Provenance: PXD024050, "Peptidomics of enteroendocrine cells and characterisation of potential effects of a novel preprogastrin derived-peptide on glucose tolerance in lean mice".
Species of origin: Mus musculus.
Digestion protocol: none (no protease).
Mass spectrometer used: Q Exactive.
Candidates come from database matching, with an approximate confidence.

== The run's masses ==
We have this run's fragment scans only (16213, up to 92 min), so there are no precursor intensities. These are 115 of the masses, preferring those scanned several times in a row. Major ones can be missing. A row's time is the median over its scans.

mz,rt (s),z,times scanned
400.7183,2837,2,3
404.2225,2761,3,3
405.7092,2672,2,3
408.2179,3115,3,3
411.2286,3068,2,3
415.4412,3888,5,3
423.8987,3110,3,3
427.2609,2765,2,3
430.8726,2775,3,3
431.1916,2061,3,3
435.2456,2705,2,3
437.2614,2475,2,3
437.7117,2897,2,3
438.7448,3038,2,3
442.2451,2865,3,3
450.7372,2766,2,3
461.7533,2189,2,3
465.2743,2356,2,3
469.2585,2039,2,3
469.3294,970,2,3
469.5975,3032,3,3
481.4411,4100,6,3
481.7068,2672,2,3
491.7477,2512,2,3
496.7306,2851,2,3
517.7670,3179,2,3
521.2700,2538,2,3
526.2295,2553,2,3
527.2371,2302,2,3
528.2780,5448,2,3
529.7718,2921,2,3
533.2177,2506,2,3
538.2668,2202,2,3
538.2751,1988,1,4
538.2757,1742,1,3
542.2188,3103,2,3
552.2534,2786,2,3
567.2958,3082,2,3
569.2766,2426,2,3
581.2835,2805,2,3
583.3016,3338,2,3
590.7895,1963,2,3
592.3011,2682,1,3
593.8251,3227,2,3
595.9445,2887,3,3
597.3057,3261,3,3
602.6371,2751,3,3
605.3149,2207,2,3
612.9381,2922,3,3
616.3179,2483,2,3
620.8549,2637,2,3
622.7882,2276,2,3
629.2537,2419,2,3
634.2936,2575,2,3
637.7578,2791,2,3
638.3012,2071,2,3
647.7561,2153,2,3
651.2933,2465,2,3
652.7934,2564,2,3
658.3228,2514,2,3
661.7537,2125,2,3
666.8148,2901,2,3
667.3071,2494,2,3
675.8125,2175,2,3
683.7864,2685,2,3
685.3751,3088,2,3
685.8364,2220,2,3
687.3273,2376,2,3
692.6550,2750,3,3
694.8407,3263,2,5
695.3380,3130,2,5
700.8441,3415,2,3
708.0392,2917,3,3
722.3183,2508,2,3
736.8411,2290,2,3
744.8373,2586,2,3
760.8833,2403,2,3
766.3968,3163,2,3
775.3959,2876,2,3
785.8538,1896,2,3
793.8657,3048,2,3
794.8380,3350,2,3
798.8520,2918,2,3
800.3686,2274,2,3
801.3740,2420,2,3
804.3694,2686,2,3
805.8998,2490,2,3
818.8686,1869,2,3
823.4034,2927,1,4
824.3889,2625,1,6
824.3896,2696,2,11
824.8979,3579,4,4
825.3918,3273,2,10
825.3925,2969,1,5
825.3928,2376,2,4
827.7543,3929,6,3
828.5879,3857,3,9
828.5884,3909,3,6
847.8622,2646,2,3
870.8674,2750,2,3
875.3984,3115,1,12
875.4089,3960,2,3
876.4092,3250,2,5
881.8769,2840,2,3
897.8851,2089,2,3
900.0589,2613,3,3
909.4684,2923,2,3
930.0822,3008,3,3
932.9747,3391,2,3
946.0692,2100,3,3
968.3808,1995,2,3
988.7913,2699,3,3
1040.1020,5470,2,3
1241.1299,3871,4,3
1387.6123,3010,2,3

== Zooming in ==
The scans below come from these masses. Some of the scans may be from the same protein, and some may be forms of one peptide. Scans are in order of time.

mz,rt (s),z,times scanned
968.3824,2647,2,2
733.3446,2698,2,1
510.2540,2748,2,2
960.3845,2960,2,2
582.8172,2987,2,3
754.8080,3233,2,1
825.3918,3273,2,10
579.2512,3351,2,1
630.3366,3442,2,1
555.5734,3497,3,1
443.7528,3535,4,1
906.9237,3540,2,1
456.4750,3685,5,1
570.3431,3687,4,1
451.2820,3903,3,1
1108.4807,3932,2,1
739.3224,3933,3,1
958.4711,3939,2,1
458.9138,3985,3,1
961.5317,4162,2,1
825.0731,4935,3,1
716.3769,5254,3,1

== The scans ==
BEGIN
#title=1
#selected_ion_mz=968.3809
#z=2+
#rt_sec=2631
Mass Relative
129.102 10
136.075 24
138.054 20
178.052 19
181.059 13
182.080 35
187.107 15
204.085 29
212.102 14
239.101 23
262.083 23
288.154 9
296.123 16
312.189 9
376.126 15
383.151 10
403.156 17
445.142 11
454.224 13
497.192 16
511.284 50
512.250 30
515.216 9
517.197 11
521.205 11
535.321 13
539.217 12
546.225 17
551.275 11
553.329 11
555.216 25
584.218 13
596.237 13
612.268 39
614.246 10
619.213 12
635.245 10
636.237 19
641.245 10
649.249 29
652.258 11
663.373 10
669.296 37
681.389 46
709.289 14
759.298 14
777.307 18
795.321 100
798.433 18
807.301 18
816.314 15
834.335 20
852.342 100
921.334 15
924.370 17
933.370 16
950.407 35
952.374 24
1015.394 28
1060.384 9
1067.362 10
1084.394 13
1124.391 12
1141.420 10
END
Assignment: NM(ox)GGPYGGGNYGPGGSGGSGGY (secure, 99%)
Matched peaks:
136.075  Y immonium
182.080  y1
212.102  int. GGP
239.101  y2
262.083  b2
296.123  y3
376.126  b4
383.151  y4
497.192  y6
546.225  int. PYGGGN
584.218  y7
619.213  b6-NH3
636.237  b6
641.245  y8
777.307  y10-H2O
795.321  y10
807.301  b9
834.335  y11-H2O
852.342  y11
921.334  b10
1015.394  y12
1067.362  b11-NH3
1084.394  b11
1124.391  b12-NH3
1141.420  b12

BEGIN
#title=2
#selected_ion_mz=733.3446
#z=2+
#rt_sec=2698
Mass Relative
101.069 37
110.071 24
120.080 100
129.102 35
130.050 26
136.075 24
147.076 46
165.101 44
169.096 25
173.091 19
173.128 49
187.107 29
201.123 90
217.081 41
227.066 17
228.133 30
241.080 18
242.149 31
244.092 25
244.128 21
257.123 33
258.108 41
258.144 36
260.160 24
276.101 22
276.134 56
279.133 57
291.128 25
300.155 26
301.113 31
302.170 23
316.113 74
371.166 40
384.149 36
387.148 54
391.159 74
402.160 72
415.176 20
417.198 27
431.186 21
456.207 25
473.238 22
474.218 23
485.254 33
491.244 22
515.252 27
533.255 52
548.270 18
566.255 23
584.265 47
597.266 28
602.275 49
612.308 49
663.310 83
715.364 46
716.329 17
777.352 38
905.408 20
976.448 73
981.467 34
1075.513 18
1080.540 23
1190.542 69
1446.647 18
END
Assignment: FQDVAQNPSNMSK (probable, 90%)
Matched peaks:
120.080  F immonium
129.102  y1-H2O
276.134  b2
391.159  b3
566.255  y5
663.310  y6
777.352  y7
905.408  y8
976.448  y9
1075.513  y10
1190.542  y11

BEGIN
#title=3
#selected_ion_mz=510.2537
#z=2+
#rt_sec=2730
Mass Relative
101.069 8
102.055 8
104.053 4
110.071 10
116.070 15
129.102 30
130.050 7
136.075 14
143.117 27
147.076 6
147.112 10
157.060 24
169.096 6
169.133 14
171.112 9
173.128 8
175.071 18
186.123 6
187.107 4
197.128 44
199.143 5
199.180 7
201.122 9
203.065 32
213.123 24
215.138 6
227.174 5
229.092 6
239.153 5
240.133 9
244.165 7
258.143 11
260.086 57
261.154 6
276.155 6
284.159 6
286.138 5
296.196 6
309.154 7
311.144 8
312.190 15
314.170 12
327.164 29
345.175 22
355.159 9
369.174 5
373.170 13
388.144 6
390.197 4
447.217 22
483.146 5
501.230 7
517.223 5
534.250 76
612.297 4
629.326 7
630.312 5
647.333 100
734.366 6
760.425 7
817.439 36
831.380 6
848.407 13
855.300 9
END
Assignment: SDGLLSGNEK (probable, 90%)
Matched peaks:
102.055  E immonium
129.102  y1-H2O
143.117  int. GL-CO
147.112  y1
171.112  int. GL
173.128  int. LS-CO
175.071  a2
199.180  int. LL-CO
201.122  int. LS
203.065  b2
227.174  int. LL
258.143  y2-H2O
260.086  b3
276.155  y2
286.138  int. DGL
345.175  a4
355.159  b4-H2O
373.170  b4
388.144  int. SGNE
390.197  y3
447.217  y4
517.223  y5-NH3
534.250  y5
612.297  b7-H2O
629.326  y6-H2O
630.312  b7
647.333  y6
817.439  y8

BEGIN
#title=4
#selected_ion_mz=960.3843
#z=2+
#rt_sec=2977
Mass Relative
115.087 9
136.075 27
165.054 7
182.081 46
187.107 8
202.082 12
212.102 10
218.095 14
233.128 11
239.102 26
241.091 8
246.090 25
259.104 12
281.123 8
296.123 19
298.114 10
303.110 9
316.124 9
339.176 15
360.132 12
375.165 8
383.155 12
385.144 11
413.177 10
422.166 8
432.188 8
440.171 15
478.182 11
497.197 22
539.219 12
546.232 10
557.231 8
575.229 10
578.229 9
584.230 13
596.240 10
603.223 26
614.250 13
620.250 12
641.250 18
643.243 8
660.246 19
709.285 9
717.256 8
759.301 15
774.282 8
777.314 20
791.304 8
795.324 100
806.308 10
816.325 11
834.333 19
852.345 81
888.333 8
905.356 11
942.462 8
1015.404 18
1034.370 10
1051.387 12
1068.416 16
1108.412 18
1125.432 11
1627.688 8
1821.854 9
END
Relative to scan 1, the neutral mass is about 15.99 Da lighter. Recurring here: that scan's y3, y4, y6, y7, y8, y10, y11 and y12. Shifted by that mass: scan 1's b2 to 246.090, b4 to 360.132, b6 to 620.250, b9 to 791.304, b10 to 905.356.
Assignment: NMGGPYGGGNYGPGGSGGSGGY (secure, 99%)
Matched peaks:
136.075  Y immonium
182.081  y1
202.082  int. GGS
212.102  int. GGP
218.095  a2
239.102  y2
246.090  b2
259.104  int. GGSG
296.123  y3
303.110  b3
360.132  b4
375.165  int. GGPY
383.155  y4
413.177  int. PGGSGG
422.166  y5-H2O
432.188  int. NYGP
440.171  y5
497.197  y6
546.232  int. PYGGGN
584.230  y7
603.223  b6-NH3
620.250  b6
641.250  y8
660.246  b7-NH3
774.282  b9-NH3
777.314  y10-H2O
791.304  b9
795.324  y10
834.333  y11-H2O
852.345  y11
888.333  b10-NH3
905.356  b10
1015.404  y12
1051.387  b11-NH3
1068.416  b11
1108.412  b12-NH3
1125.432  b12

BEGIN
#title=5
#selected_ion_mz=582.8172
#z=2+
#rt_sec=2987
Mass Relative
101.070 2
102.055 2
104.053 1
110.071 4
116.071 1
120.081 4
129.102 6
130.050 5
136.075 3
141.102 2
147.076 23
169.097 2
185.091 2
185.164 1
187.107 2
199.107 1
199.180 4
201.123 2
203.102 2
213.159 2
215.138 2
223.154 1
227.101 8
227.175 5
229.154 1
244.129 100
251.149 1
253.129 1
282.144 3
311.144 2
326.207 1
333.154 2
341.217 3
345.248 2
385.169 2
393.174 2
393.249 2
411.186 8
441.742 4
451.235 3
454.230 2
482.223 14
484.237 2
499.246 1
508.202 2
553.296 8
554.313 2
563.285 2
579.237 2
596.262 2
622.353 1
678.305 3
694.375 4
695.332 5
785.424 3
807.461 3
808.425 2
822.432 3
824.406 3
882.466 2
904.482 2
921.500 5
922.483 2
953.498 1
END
Assignment: ILNPPSEAVPQ (probable, 90%)
Matched peaks:
101.070  Q immonium
102.055  E immonium
130.050  y1-NH3
147.076  y1
185.091  int. PS
199.180  a2
227.101  y2-NH3
227.175  b2
244.129  y2
282.144  int. PPS
341.217  b3
385.169  int. PSEA
411.186  int. PPSE
482.223  int. PPSEA
484.237  int. PSEAV
622.353  b6
822.432  b8
824.406  y8
904.482  b9-NH3
921.500  b9

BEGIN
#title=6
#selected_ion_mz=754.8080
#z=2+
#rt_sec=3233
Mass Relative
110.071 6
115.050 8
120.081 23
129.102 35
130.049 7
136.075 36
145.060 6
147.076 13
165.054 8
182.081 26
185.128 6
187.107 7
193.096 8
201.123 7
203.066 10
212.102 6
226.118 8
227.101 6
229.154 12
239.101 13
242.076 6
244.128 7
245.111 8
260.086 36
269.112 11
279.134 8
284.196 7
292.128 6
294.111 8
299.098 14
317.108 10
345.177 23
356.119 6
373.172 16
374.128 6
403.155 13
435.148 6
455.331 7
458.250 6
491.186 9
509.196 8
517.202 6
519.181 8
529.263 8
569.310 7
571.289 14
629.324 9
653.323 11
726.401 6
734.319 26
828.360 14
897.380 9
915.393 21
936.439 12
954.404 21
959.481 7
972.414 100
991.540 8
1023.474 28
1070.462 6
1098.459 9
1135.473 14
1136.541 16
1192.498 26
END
Assignment: GGSDGYGSGRGFGDGY (secure, 99%)
Matched peaks:
115.050  b2
120.081  F immonium
136.075  Y immonium
145.060  int. GS
182.081  y1
239.101  y2
299.098  b4-H2O
317.108  b4
356.119  b5-H2O
374.128  b5
519.181  b6-H2O
828.360  y8
897.380  y9-H2O
915.393  y9
954.404  y10-H2O
972.414  y10
1070.462  a12
1098.459  b12
1135.473  y11
1192.498  y12
Probable co-eluting peptide: SDGLLSGNEKITM(ox)Q (2+, m/z 754.87): y1 147.076, b2 203.066, b3 260.086, y2 294.111, b4 373.172, y8 936.439, y9 1023.474

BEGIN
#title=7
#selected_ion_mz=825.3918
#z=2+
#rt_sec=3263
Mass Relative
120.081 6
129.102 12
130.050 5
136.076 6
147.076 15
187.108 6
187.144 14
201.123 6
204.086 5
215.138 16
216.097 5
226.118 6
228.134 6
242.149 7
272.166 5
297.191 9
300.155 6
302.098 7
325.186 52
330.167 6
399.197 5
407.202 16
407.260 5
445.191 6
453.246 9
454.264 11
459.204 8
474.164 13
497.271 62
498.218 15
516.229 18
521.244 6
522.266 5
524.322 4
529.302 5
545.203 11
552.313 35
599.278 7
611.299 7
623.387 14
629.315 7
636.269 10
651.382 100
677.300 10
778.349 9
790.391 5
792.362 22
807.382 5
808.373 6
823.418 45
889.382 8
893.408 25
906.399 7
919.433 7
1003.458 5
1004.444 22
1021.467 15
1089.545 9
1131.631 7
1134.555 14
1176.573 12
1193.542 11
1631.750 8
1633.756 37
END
Assignment: TLDDAIQTGVDNPGHP (secure, 99%)
Matched peaks:
187.144  a2
215.138  b2
300.155  int. DAI
302.098  int. DDA
330.167  b3
407.202  y4
445.191  b4
498.218  b5-H2O
516.229  b5
521.244  y5
611.299  b6-H2O
629.315  b6
636.269  y6
792.362  y8
893.408  y9
1003.458  y10-H2O
1004.444  y10-NH3
1021.467  y10
1134.555  y11

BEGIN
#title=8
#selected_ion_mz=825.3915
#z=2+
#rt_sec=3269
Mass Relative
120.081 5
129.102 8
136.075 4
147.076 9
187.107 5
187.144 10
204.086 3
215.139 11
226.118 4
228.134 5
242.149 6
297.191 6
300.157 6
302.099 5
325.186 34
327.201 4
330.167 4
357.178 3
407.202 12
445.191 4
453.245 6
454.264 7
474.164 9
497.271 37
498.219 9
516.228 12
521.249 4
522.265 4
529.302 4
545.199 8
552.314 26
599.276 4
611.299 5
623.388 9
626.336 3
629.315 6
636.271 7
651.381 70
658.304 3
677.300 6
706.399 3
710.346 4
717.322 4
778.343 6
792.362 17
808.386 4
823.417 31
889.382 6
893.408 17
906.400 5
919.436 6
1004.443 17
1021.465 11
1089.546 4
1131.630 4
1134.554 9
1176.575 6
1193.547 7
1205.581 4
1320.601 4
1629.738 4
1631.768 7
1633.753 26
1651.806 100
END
The same precursor as scan 7 and at about the same time. The peaks in common include scan 7's b6, y4, y5, y6, y8, y9, y10 and y11.
Assignment: TLDDAIQTGVDNPGHP (secure, 99%)
Matched peaks:
187.144  a2
215.139  b2
300.157  int. DAI
302.099  int. DDA
330.167  b3
407.202  y4
445.191  b4
498.219  b5-H2O
516.228  b5
521.249  y5
611.299  b6-H2O
629.315  b6
636.271  y6
717.322  y7-H2O
792.362  y8
893.408  y9
1004.443  y10-NH3
1021.465  y10
1134.554  y11
1205.581  y12
1320.601  y13

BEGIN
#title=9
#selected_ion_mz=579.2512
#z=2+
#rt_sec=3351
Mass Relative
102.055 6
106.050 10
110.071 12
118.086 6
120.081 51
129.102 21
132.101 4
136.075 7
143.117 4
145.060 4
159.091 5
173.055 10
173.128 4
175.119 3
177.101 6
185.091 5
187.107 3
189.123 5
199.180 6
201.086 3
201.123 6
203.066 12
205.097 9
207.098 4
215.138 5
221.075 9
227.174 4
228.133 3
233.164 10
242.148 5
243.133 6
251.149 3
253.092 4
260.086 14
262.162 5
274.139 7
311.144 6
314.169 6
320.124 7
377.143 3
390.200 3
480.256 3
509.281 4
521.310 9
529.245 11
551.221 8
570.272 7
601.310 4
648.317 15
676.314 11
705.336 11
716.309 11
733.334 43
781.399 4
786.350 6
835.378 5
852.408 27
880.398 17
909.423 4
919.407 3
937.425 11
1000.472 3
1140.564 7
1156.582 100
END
Assignment: SGRGGNFGFGDS (secure, 99%)
Matched peaks:
106.050  y1
120.081  F immonium
145.060  b2
203.066  y2-H2O
221.075  y2
260.086  y3-H2O
320.124  int. FGD
377.143  int. GFGD
529.245  b6
648.317  a7
676.314  b7
705.336  a8
716.309  b8-NH3
733.334  b8
852.408  a9
880.398  b9
909.423  a10
919.407  b10-H2O
937.425  b10

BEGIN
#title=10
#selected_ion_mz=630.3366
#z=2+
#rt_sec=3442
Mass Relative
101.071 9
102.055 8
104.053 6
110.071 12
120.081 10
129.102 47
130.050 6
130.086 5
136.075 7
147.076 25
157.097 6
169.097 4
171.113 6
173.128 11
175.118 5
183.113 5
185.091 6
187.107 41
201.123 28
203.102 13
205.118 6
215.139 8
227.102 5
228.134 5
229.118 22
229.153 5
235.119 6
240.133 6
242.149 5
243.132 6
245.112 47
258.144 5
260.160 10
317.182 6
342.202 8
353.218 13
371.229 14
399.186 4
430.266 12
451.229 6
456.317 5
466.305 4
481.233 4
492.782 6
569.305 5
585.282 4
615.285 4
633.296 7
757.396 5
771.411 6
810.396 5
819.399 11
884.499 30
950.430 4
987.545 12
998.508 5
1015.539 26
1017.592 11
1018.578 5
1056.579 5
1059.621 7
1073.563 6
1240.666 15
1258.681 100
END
Assignment: VELVPHPETAPA (secure, 99%)
Matched peaks:
102.055  E immonium
110.071  H immonium
169.097  y2-H2O
187.107  y2
201.123  a2
229.118  b2
240.133  y3-H2O
258.144  y3
342.202  b3
585.282  y6
819.399  y8
1073.563  b10

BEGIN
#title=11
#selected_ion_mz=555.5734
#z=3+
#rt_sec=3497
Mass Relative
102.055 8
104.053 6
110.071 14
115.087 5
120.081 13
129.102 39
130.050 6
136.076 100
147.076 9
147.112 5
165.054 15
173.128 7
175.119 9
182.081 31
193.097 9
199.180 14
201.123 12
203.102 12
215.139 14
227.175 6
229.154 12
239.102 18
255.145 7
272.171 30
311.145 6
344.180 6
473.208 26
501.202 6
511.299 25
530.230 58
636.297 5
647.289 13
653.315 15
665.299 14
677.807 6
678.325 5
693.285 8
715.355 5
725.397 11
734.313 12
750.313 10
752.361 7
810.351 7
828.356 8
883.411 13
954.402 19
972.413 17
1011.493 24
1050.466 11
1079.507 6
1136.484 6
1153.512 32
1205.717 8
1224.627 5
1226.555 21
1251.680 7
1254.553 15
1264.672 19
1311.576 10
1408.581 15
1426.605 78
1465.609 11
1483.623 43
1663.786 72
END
Relative to scan 6, this peptide measures about 156.10 Da heavier. Shared peaks include scan 6's y1, y2, y8 and y10. Moved by the same mass: that scan's b4 to 473.208 (b5 here), b5 to 530.230 (b6 here), b12 to 1254.553 (b13 here).
Assignment: RGGSDGYGSGRGFGDGY (secure, 99%)
Matched peaks:
120.081  F immonium
136.076  Y immonium
182.081  y1
239.102  y2
473.208  b5
530.230  b6
647.289  b14-H2O(2+)
665.299  a7
693.285  b7
750.313  b8
810.351  y8-H2O
828.356  y8
954.402  y10-H2O
972.413  y10
1050.466  b11
1226.555  a13
1254.553  b13
1311.576  b14
1408.581  b15-H2O
1426.605  b15
1465.609  b16-H2O
1483.623  b16
Probable co-eluting peptide: RMLHDNRDDPAAPR (3+, m/z 555.27): y1 175.119, y2 272.171, y5 511.299, b5 653.315, y9 1011.493, b9 1153.512

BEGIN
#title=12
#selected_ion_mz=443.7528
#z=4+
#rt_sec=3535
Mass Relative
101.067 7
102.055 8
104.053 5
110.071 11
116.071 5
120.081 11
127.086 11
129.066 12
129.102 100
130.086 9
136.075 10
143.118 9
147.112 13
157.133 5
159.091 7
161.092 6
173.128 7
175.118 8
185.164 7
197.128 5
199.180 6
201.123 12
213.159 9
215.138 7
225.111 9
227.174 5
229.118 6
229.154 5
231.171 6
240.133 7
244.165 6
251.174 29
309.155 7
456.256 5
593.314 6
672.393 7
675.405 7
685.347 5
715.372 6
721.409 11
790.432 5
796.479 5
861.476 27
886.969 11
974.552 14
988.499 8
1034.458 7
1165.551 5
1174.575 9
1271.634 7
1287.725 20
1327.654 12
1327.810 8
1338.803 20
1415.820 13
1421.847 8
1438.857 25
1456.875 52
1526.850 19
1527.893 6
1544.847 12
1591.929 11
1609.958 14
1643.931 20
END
Assignment: GAVEKAEIIADKQSGKK (secure, 99%)
Matched peaks:
102.055  E immonium
129.066  b2
129.102  y1-H2O
130.086  y1-NH3
147.112  y1
456.256  b9(2+)
675.405  y6
685.347  b7
790.432  y7
861.476  y8
974.552  y9
1287.725  y12
1415.820  y13
1526.850  y14-H2O
1544.847  y14
1643.931  y15

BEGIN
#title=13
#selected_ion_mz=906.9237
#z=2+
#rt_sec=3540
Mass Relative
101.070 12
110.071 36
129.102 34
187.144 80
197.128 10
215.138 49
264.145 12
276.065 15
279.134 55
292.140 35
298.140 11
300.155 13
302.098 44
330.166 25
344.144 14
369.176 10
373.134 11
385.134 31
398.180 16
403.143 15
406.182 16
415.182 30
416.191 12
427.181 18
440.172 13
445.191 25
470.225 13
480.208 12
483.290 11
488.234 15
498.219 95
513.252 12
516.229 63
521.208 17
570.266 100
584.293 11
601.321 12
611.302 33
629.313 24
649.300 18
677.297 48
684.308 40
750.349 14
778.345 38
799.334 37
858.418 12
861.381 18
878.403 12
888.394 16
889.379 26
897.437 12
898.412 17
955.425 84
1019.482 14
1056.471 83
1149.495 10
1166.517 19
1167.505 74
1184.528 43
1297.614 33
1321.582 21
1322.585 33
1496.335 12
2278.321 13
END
Relative to scan 7, this peptide measures about 163.06 Da heavier. Shared peaks include that scan's b2, b3, b4, b5 and b6. Shifted by that mass: scan 7's y4 to 570.266 (y5 here), y5 to 684.308 (y6 here), y6 to 799.334 (y7 here), y8 to 955.425 (y9 here), y9 to 1056.471 (y10 here).
Assignment: TLDDAIQTGVDNPGHPY (secure, 99%)
Matched peaks:
101.070  Q immonium
110.071  H immonium
187.144  a2
197.128  b2-H2O
215.138  b2
279.134  y2
292.140  int. PGH
300.155  int. DAI
302.098  int. DDA
330.166  b3
344.144  int. LDD
398.180  y3-H2O
406.182  int. NPGH
415.182  int. LDDA
416.191  y3
427.181  b4-H2O
445.191  b4
488.234  a5
498.219  b5-H2O
516.229  b5
570.266  y5
601.321  a6
611.302  b6-H2O
629.313  b6
684.308  y6
799.334  y7
858.418  b8
897.437  b9-H2O
955.425  y9
1056.471  y10
1166.517  y11-H2O
1167.505  y11-NH3
1184.528  y11
1297.614  y12

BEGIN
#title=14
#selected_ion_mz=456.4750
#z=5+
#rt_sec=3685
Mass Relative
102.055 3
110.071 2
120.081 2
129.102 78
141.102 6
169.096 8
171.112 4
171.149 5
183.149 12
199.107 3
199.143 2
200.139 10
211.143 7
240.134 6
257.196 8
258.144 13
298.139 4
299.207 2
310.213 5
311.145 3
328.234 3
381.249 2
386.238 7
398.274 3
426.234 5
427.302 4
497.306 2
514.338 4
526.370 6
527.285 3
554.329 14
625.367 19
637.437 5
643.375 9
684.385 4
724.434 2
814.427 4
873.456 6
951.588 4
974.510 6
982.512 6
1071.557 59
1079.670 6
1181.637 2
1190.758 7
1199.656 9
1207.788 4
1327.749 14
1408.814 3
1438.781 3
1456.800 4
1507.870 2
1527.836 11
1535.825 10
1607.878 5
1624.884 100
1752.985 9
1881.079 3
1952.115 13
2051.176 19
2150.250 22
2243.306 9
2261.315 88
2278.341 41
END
Assignment: KVVAKKPAEKKPTTEEKKPAA (secure, 99%)
Matched peaks:
102.055  E immonium
141.102  int. PA-CO
169.096  int. PA
171.112  int. VA
171.149  int. VV-CO
199.107  int. PT
199.143  int. VV
200.139  int. AK
211.143  b2-NH3
240.134  y3-H2O
257.196  int. KK
258.144  y3
298.139  int. PAE
299.207  int. VAK
310.213  b3-NH3
328.234  int. AKK
381.249  b4-NH3
386.238  y4
398.274  b4
426.234  int. KPAE
427.302  int. VAKK
497.306  y5-NH3
514.338  y5
526.370  b5
527.285  y10-H2O(2+)
554.329  int. PAEKK
625.367  y6-H2O
637.437  b6-NH3
643.375  y6
873.456  y8
951.588  b9
974.510  y9
1071.557  y10
1181.637  y11-H2O
1190.758  b11-NH3
1199.656  y11
1207.788  b11
1327.749  y12
1438.781  y13-H2O
1456.800  y13
1527.836  y14
1607.878  y15-NH3
1624.884  y15
1752.985  y16
1881.079  y17
1952.115  y18
2051.176  y19
2150.250  y20
2278.341  precursor

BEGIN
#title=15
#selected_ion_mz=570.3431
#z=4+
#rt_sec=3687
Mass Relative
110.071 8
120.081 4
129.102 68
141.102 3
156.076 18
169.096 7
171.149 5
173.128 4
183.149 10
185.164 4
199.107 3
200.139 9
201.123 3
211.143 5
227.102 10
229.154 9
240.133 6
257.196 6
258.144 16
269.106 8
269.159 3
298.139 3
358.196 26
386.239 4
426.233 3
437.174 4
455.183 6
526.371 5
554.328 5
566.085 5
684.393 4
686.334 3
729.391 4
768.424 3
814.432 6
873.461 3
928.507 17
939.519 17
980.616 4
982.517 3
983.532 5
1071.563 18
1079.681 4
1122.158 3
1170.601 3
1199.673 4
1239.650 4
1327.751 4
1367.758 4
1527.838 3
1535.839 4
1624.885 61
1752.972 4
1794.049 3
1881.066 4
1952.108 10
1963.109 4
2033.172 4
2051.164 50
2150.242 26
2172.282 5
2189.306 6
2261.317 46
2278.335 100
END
Same neutral mass as scan 14, at another charge and at about the same time. Shared peaks include scan 14's y12, y14, y15, y16, y17, y18, y19 and y20.
Assignment: KVVAKKPAEKKPTTEEKKPAA (secure, 99%)
Matched peaks:
211.143  b2-NH3
240.133  y3-H2O
258.144  y3
298.139  int. PAE
386.239  y4
426.233  int. KPAE
526.371  b5
554.328  int. PAEKK
566.085  precursor-NH3(4+)
684.393  y19(3+)
686.334  int. PTTEEK
873.461  y8
1071.563  y10
1079.681  b10
1199.673  y11
1327.751  y12
1527.838  y14
1624.885  y15
1752.972  y16
1881.066  y17
1952.108  y18
2033.172  y19-H2O
2051.164  y19
2150.242  y20
2172.282  b20-NH3
2189.306  b20
2278.335  precursor

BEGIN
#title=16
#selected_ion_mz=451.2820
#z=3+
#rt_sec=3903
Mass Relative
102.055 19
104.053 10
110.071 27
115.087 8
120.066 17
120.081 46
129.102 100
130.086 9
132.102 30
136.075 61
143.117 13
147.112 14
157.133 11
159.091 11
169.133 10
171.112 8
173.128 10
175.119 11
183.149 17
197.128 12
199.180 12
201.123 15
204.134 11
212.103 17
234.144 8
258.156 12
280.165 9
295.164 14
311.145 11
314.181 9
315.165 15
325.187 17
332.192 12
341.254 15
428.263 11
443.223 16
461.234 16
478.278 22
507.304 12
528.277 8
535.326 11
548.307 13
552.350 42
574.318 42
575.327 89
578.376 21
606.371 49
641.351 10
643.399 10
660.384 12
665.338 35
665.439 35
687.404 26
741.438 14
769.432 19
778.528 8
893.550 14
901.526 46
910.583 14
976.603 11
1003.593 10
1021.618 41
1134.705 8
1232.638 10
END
Assignment: KIVPNILLEQGK (secure, 99%)
Matched peaks:
102.055  E immonium
129.102  y1-H2O
130.086  y1-NH3
147.112  y1
204.134  y2
314.181  y3-H2O
315.165  y3-NH3
325.187  int. PNI
332.192  y3
341.254  b3
443.223  y4-H2O
461.234  y4
535.326  b5-NH3
552.350  b5
574.318  y5
665.439  b6
687.404  y6

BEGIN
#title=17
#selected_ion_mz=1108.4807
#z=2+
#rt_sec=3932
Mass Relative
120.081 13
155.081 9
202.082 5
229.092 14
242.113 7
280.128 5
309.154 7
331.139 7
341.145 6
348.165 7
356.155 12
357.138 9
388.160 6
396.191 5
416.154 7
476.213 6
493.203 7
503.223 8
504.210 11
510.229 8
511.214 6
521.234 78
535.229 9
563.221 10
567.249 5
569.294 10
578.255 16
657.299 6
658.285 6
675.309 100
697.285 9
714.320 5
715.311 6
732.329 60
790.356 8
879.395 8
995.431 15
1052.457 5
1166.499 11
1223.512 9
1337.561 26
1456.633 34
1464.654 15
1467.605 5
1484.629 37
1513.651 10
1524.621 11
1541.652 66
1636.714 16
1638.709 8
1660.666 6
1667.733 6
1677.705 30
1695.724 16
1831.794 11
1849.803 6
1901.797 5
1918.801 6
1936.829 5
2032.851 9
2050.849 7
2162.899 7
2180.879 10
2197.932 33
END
Assignment: GGNFGFGDSRGGGGNFGPGPGSNF (secure, 99%)
Matched peaks:
120.081  F immonium
155.081  int. GP
202.082  int. SN
229.092  b3
242.113  int. PGS
280.128  y2
309.154  int. GPGP
356.155  int. PGSN
416.154  b5-NH3
503.223  y5-H2O
504.210  y5-NH3
510.229  int. PGPGSN
521.234  y5
563.221  b6-NH3
578.255  y6
657.299  y7-H2O
658.285  y7-NH3
675.309  y7
714.320  y8-H2O
715.311  y8-NH3
732.329  y8
790.356  y17(2+)
879.395  y9
995.431  b10
1052.457  b11
1166.499  b13
1223.512  b14
1337.561  b15
1456.633  a16
1464.654  y16
1467.605  b16-NH3
1484.629  b16
1513.651  a17
1524.621  b17-NH3
1541.652  b17
1636.714  y18
1638.709  b18
1667.733  a19
1677.705  b19-H2O
1695.724  b19
1831.794  b21-H2O
1849.803  b21
1918.801  b22-H2O
1936.829  b22
2032.851  b23-H2O
2050.849  b23

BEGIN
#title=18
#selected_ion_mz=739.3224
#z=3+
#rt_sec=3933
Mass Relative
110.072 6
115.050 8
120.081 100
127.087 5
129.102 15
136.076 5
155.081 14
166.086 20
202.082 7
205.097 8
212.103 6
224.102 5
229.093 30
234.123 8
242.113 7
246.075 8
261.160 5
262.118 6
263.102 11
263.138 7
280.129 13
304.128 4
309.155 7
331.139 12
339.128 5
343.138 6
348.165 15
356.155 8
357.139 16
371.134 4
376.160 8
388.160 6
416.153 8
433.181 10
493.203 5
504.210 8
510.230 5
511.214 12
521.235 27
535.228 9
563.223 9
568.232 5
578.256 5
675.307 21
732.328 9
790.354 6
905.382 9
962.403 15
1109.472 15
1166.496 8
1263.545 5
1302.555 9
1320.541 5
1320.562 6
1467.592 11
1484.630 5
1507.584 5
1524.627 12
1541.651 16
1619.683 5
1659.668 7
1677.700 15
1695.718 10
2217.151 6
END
The same neutral mass as scan 17, in a different charge state and at about the same time. The peaks in common include that scan's b17, b19, y2, y5, y6, y7, y8 and y17(2+).
Assignment: GGNFGFGDSRGGGGNFGPGPGSNF (secure, 99%)
Matched peaks:
115.050  b2
120.081  F immonium
127.087  int. GP-CO
155.081  int. GP
166.086  y1
202.082  int. SN
205.097  int. FG
212.103  int. GPG
224.102  int. PGS-H2O
229.093  b3
242.113  int. PGS
262.118  y2-H2O
263.102  y2-NH3
280.129  y2
309.155  int. GPGP
348.165  a4
356.155  int. PGSN
376.160  b4
416.153  b5-NH3
433.181  b5
504.210  y5-NH3
510.230  int. PGPGSN
521.235  y5
563.223  b6-NH3
578.256  y6
675.307  y7
732.328  y8
790.354  y17(2+)
1109.472  b12
1166.496  b13
1320.541  b15-NH3
1467.592  b16-NH3
1484.630  b16
1524.627  b17-NH3
1541.651  b17
1619.683  y18-NH3
1677.700  b19-H2O
1695.718  b19

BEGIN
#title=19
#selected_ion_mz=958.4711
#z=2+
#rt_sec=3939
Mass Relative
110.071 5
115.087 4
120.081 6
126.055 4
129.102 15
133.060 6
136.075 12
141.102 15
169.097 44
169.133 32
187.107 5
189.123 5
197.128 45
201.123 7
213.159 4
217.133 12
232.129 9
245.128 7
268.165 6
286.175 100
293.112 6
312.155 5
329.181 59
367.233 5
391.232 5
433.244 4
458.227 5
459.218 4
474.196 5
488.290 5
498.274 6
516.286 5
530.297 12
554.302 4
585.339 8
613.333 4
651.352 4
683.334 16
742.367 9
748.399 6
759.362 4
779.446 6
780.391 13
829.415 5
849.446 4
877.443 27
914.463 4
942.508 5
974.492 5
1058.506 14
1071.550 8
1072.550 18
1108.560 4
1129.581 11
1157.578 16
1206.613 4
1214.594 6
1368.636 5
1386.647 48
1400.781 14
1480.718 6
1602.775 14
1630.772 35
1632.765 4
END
Assignment: EVRVEESTQVGGDPFPAV (secure, 99%)
Matched peaks:
120.081  F immonium
189.123  y2
201.123  a2
268.165  y3-H2O
286.175  y3
329.181  int. TQV
433.244  y4
530.297  y5
613.333  b5
742.367  b6
759.362  y8
829.415  b7
1058.506  b9
1129.581  a10
1157.578  b10
1214.594  b11
1368.636  b13-H2O
1386.647  b13
1602.775  a15
1630.772  b15

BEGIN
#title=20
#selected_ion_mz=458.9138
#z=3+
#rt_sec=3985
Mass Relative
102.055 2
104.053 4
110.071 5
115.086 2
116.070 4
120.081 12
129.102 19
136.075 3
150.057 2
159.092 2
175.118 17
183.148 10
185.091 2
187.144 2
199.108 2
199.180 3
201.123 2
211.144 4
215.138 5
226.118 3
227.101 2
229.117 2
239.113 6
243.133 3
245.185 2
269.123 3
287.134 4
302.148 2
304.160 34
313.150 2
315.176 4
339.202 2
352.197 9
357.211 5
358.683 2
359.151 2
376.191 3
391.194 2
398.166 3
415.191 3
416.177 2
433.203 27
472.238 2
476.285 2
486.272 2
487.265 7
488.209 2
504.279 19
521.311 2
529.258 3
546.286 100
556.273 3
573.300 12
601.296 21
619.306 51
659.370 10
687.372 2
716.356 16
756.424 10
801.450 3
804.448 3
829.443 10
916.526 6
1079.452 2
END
Assignment: KDLFDPIIEER (secure, 99%)
Matched peaks:
102.055  E immonium
120.081  F immonium
175.118  y1
183.148  int. PI-CO
201.123  int. DL-CO
211.144  int. PI
215.138  int. IE-CO
226.118  b2-H2O
227.101  b2-NH3
229.117  int. DL
243.133  int. IE
287.134  y2-NH3
304.160  y2
339.202  b3-H2O
357.211  b3
358.683  b6(2+)
415.191  y3-H2O
416.177  y3-NH3
433.203  y3
476.285  a4
486.272  b4-H2O
504.279  b4
529.258  y4-NH3
546.286  y4
601.296  b5-H2O
619.306  b5
659.370  y5
716.356  b6
756.424  y6
801.450  a7
829.443  b7

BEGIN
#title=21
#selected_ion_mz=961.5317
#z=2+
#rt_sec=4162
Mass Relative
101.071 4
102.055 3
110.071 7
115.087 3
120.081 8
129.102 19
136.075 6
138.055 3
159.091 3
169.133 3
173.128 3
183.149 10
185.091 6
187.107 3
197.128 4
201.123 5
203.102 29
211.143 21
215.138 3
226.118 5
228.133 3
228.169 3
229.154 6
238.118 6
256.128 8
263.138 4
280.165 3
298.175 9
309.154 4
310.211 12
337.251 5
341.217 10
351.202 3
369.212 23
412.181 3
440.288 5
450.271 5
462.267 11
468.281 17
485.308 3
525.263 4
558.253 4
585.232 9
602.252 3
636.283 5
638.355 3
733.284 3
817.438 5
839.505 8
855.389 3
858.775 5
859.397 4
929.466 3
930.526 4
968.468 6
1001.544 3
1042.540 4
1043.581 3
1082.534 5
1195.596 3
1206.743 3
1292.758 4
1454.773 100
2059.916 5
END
Assignment: ASPLVPGAGEIINTDNIIK (probable, 90%)
Matched peaks:
102.055  E immonium
129.102  y1-H2O
226.118  int. PGA
228.133  a3
238.118  b3-H2O
256.128  b3
280.165  int. SPL-H2O
298.175  int. SPL
310.211  int. PLV
341.217  a4
351.202  b4-H2O
369.212  b4
412.181  int. PGAGE
440.288  a5
450.271  b5-H2O
468.281  b5
525.263  int. PGAGEI
817.438  y7
930.526  y8
1454.773  y14

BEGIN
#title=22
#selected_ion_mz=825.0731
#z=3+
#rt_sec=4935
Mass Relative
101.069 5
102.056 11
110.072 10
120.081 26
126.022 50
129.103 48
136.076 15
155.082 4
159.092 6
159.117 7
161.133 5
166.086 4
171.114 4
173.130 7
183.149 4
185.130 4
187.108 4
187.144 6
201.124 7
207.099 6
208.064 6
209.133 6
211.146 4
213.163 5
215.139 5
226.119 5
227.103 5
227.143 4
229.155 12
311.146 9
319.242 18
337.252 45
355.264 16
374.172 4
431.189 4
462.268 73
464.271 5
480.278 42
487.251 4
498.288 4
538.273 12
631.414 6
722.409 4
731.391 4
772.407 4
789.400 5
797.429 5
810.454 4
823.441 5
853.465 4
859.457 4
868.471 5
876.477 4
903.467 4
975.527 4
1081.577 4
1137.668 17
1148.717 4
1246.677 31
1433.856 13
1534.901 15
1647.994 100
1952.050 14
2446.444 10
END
Assignment: unidentified

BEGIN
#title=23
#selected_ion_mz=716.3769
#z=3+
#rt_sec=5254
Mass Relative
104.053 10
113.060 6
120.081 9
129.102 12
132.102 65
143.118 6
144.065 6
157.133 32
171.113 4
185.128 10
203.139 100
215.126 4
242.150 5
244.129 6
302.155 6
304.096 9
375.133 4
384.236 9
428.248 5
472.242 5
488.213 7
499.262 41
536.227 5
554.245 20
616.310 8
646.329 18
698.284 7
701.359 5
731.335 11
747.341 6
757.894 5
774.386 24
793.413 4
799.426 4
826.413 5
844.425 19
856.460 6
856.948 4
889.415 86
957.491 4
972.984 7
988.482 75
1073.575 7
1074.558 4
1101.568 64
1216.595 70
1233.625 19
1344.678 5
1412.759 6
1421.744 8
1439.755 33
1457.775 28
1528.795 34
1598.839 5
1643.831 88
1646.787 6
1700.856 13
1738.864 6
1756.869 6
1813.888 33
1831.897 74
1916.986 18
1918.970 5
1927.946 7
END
Assignment: RNLDFQDVLDKLADMGIAI (secure, 99%)
Matched peaks:
104.053  M immonium
120.081  F immonium
132.102  y1
143.118  int. GI-CO
171.113  int. GI
185.128  y2-H2O
203.139  y2
242.150  int. GIA
244.129  int. DK
302.155  int. MGI
304.096  int. DMG
375.133  int. ADMG
384.236  b3
428.248  int. DKLA
499.262  b4
646.329  b5
774.386  b6
889.415  b7
972.984  b17(2+)
988.482  b8
1073.575  a9
1101.568  b9
1216.595  b10
1344.678  b11
1439.755  b12-H2O
1457.775  b12
1528.795  b13
1643.831  b14
1756.869  b15-H2O
1813.888  b16-H2O
1831.897  b16
1927.946  b17-NH3

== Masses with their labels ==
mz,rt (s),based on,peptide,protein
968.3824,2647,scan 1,NM(ox)GGPYGGGNYGPGGSGGSGGY,Hnrnpa2b1
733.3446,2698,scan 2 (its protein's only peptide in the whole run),FQDVAQNPSNMSK,St13 (rests on one peptide)
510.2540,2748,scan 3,SDGLLSGNEK,Krt19 (or a close relative)
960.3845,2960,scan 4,NMGGPYGGGNYGPGGSGGSGGY,Hnrnpa2b1
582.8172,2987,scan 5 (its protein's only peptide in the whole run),ILNPPSEAVPQ,Bpifa2 (rests on one peptide)
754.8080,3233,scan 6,GGSDGYGSGRGFGDGY,Hnrnpa2b1
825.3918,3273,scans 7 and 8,TLDDAIQTGVDNPGHP,Ckb
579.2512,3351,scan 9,SGRGGNFGFGDS,Hnrnpa2b1
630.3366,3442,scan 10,VELVPHPETAPA,Cryl1
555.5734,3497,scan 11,RGGSDGYGSGRGFGDGY,Hnrnpa2b1
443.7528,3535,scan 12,GAVEKAEIIADKQSGKK,Hnrnpa0
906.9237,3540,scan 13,TLDDAIQTGVDNPGHPY,Ckb
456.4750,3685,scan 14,KVVAKKPAEKKPTTEEKKPAA,Rpl4
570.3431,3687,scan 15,KVVAKKPAEKKPTTEEKKPAA,Rpl4
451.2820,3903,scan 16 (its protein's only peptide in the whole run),KIVPNILLEQGK,Cs (rests on one peptide)
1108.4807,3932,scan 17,GGNFGFGDSRGGGGNFGPGPGSNF,Hnrnpa2b1
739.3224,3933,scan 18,GGNFGFGDSRGGGGNFGPGPGSNF,Hnrnpa2b1
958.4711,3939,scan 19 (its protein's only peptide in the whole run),EVRVEESTQVGGDPFPAV,Flnc (rests on one peptide)
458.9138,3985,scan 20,KDLFDPIIEER,Ckb
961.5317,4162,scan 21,ASPLVPGAGEIINTDNIIK,Abcd3
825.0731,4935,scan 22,not assigned,-
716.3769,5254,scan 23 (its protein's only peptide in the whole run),RNLDFQDVLDKLADMGIAI,Rtcb (rests on one peptide)

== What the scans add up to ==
- Scans 1, 4, 6, 9, 11, 17 and 18: 5 peptides of Heterogeneous nuclear ribonucleoproteins A2/B1 (Hnrnpa2b1, O88569). These scans cover residues 201-244 and 326-347 of its 353 residues.
- Scans 7, 8, 13 and 20: 3 peptides of Creatine kinase B-type (Ckb, Q04447). These scans cover residues 52-68 and 86-96 of its 381 residues.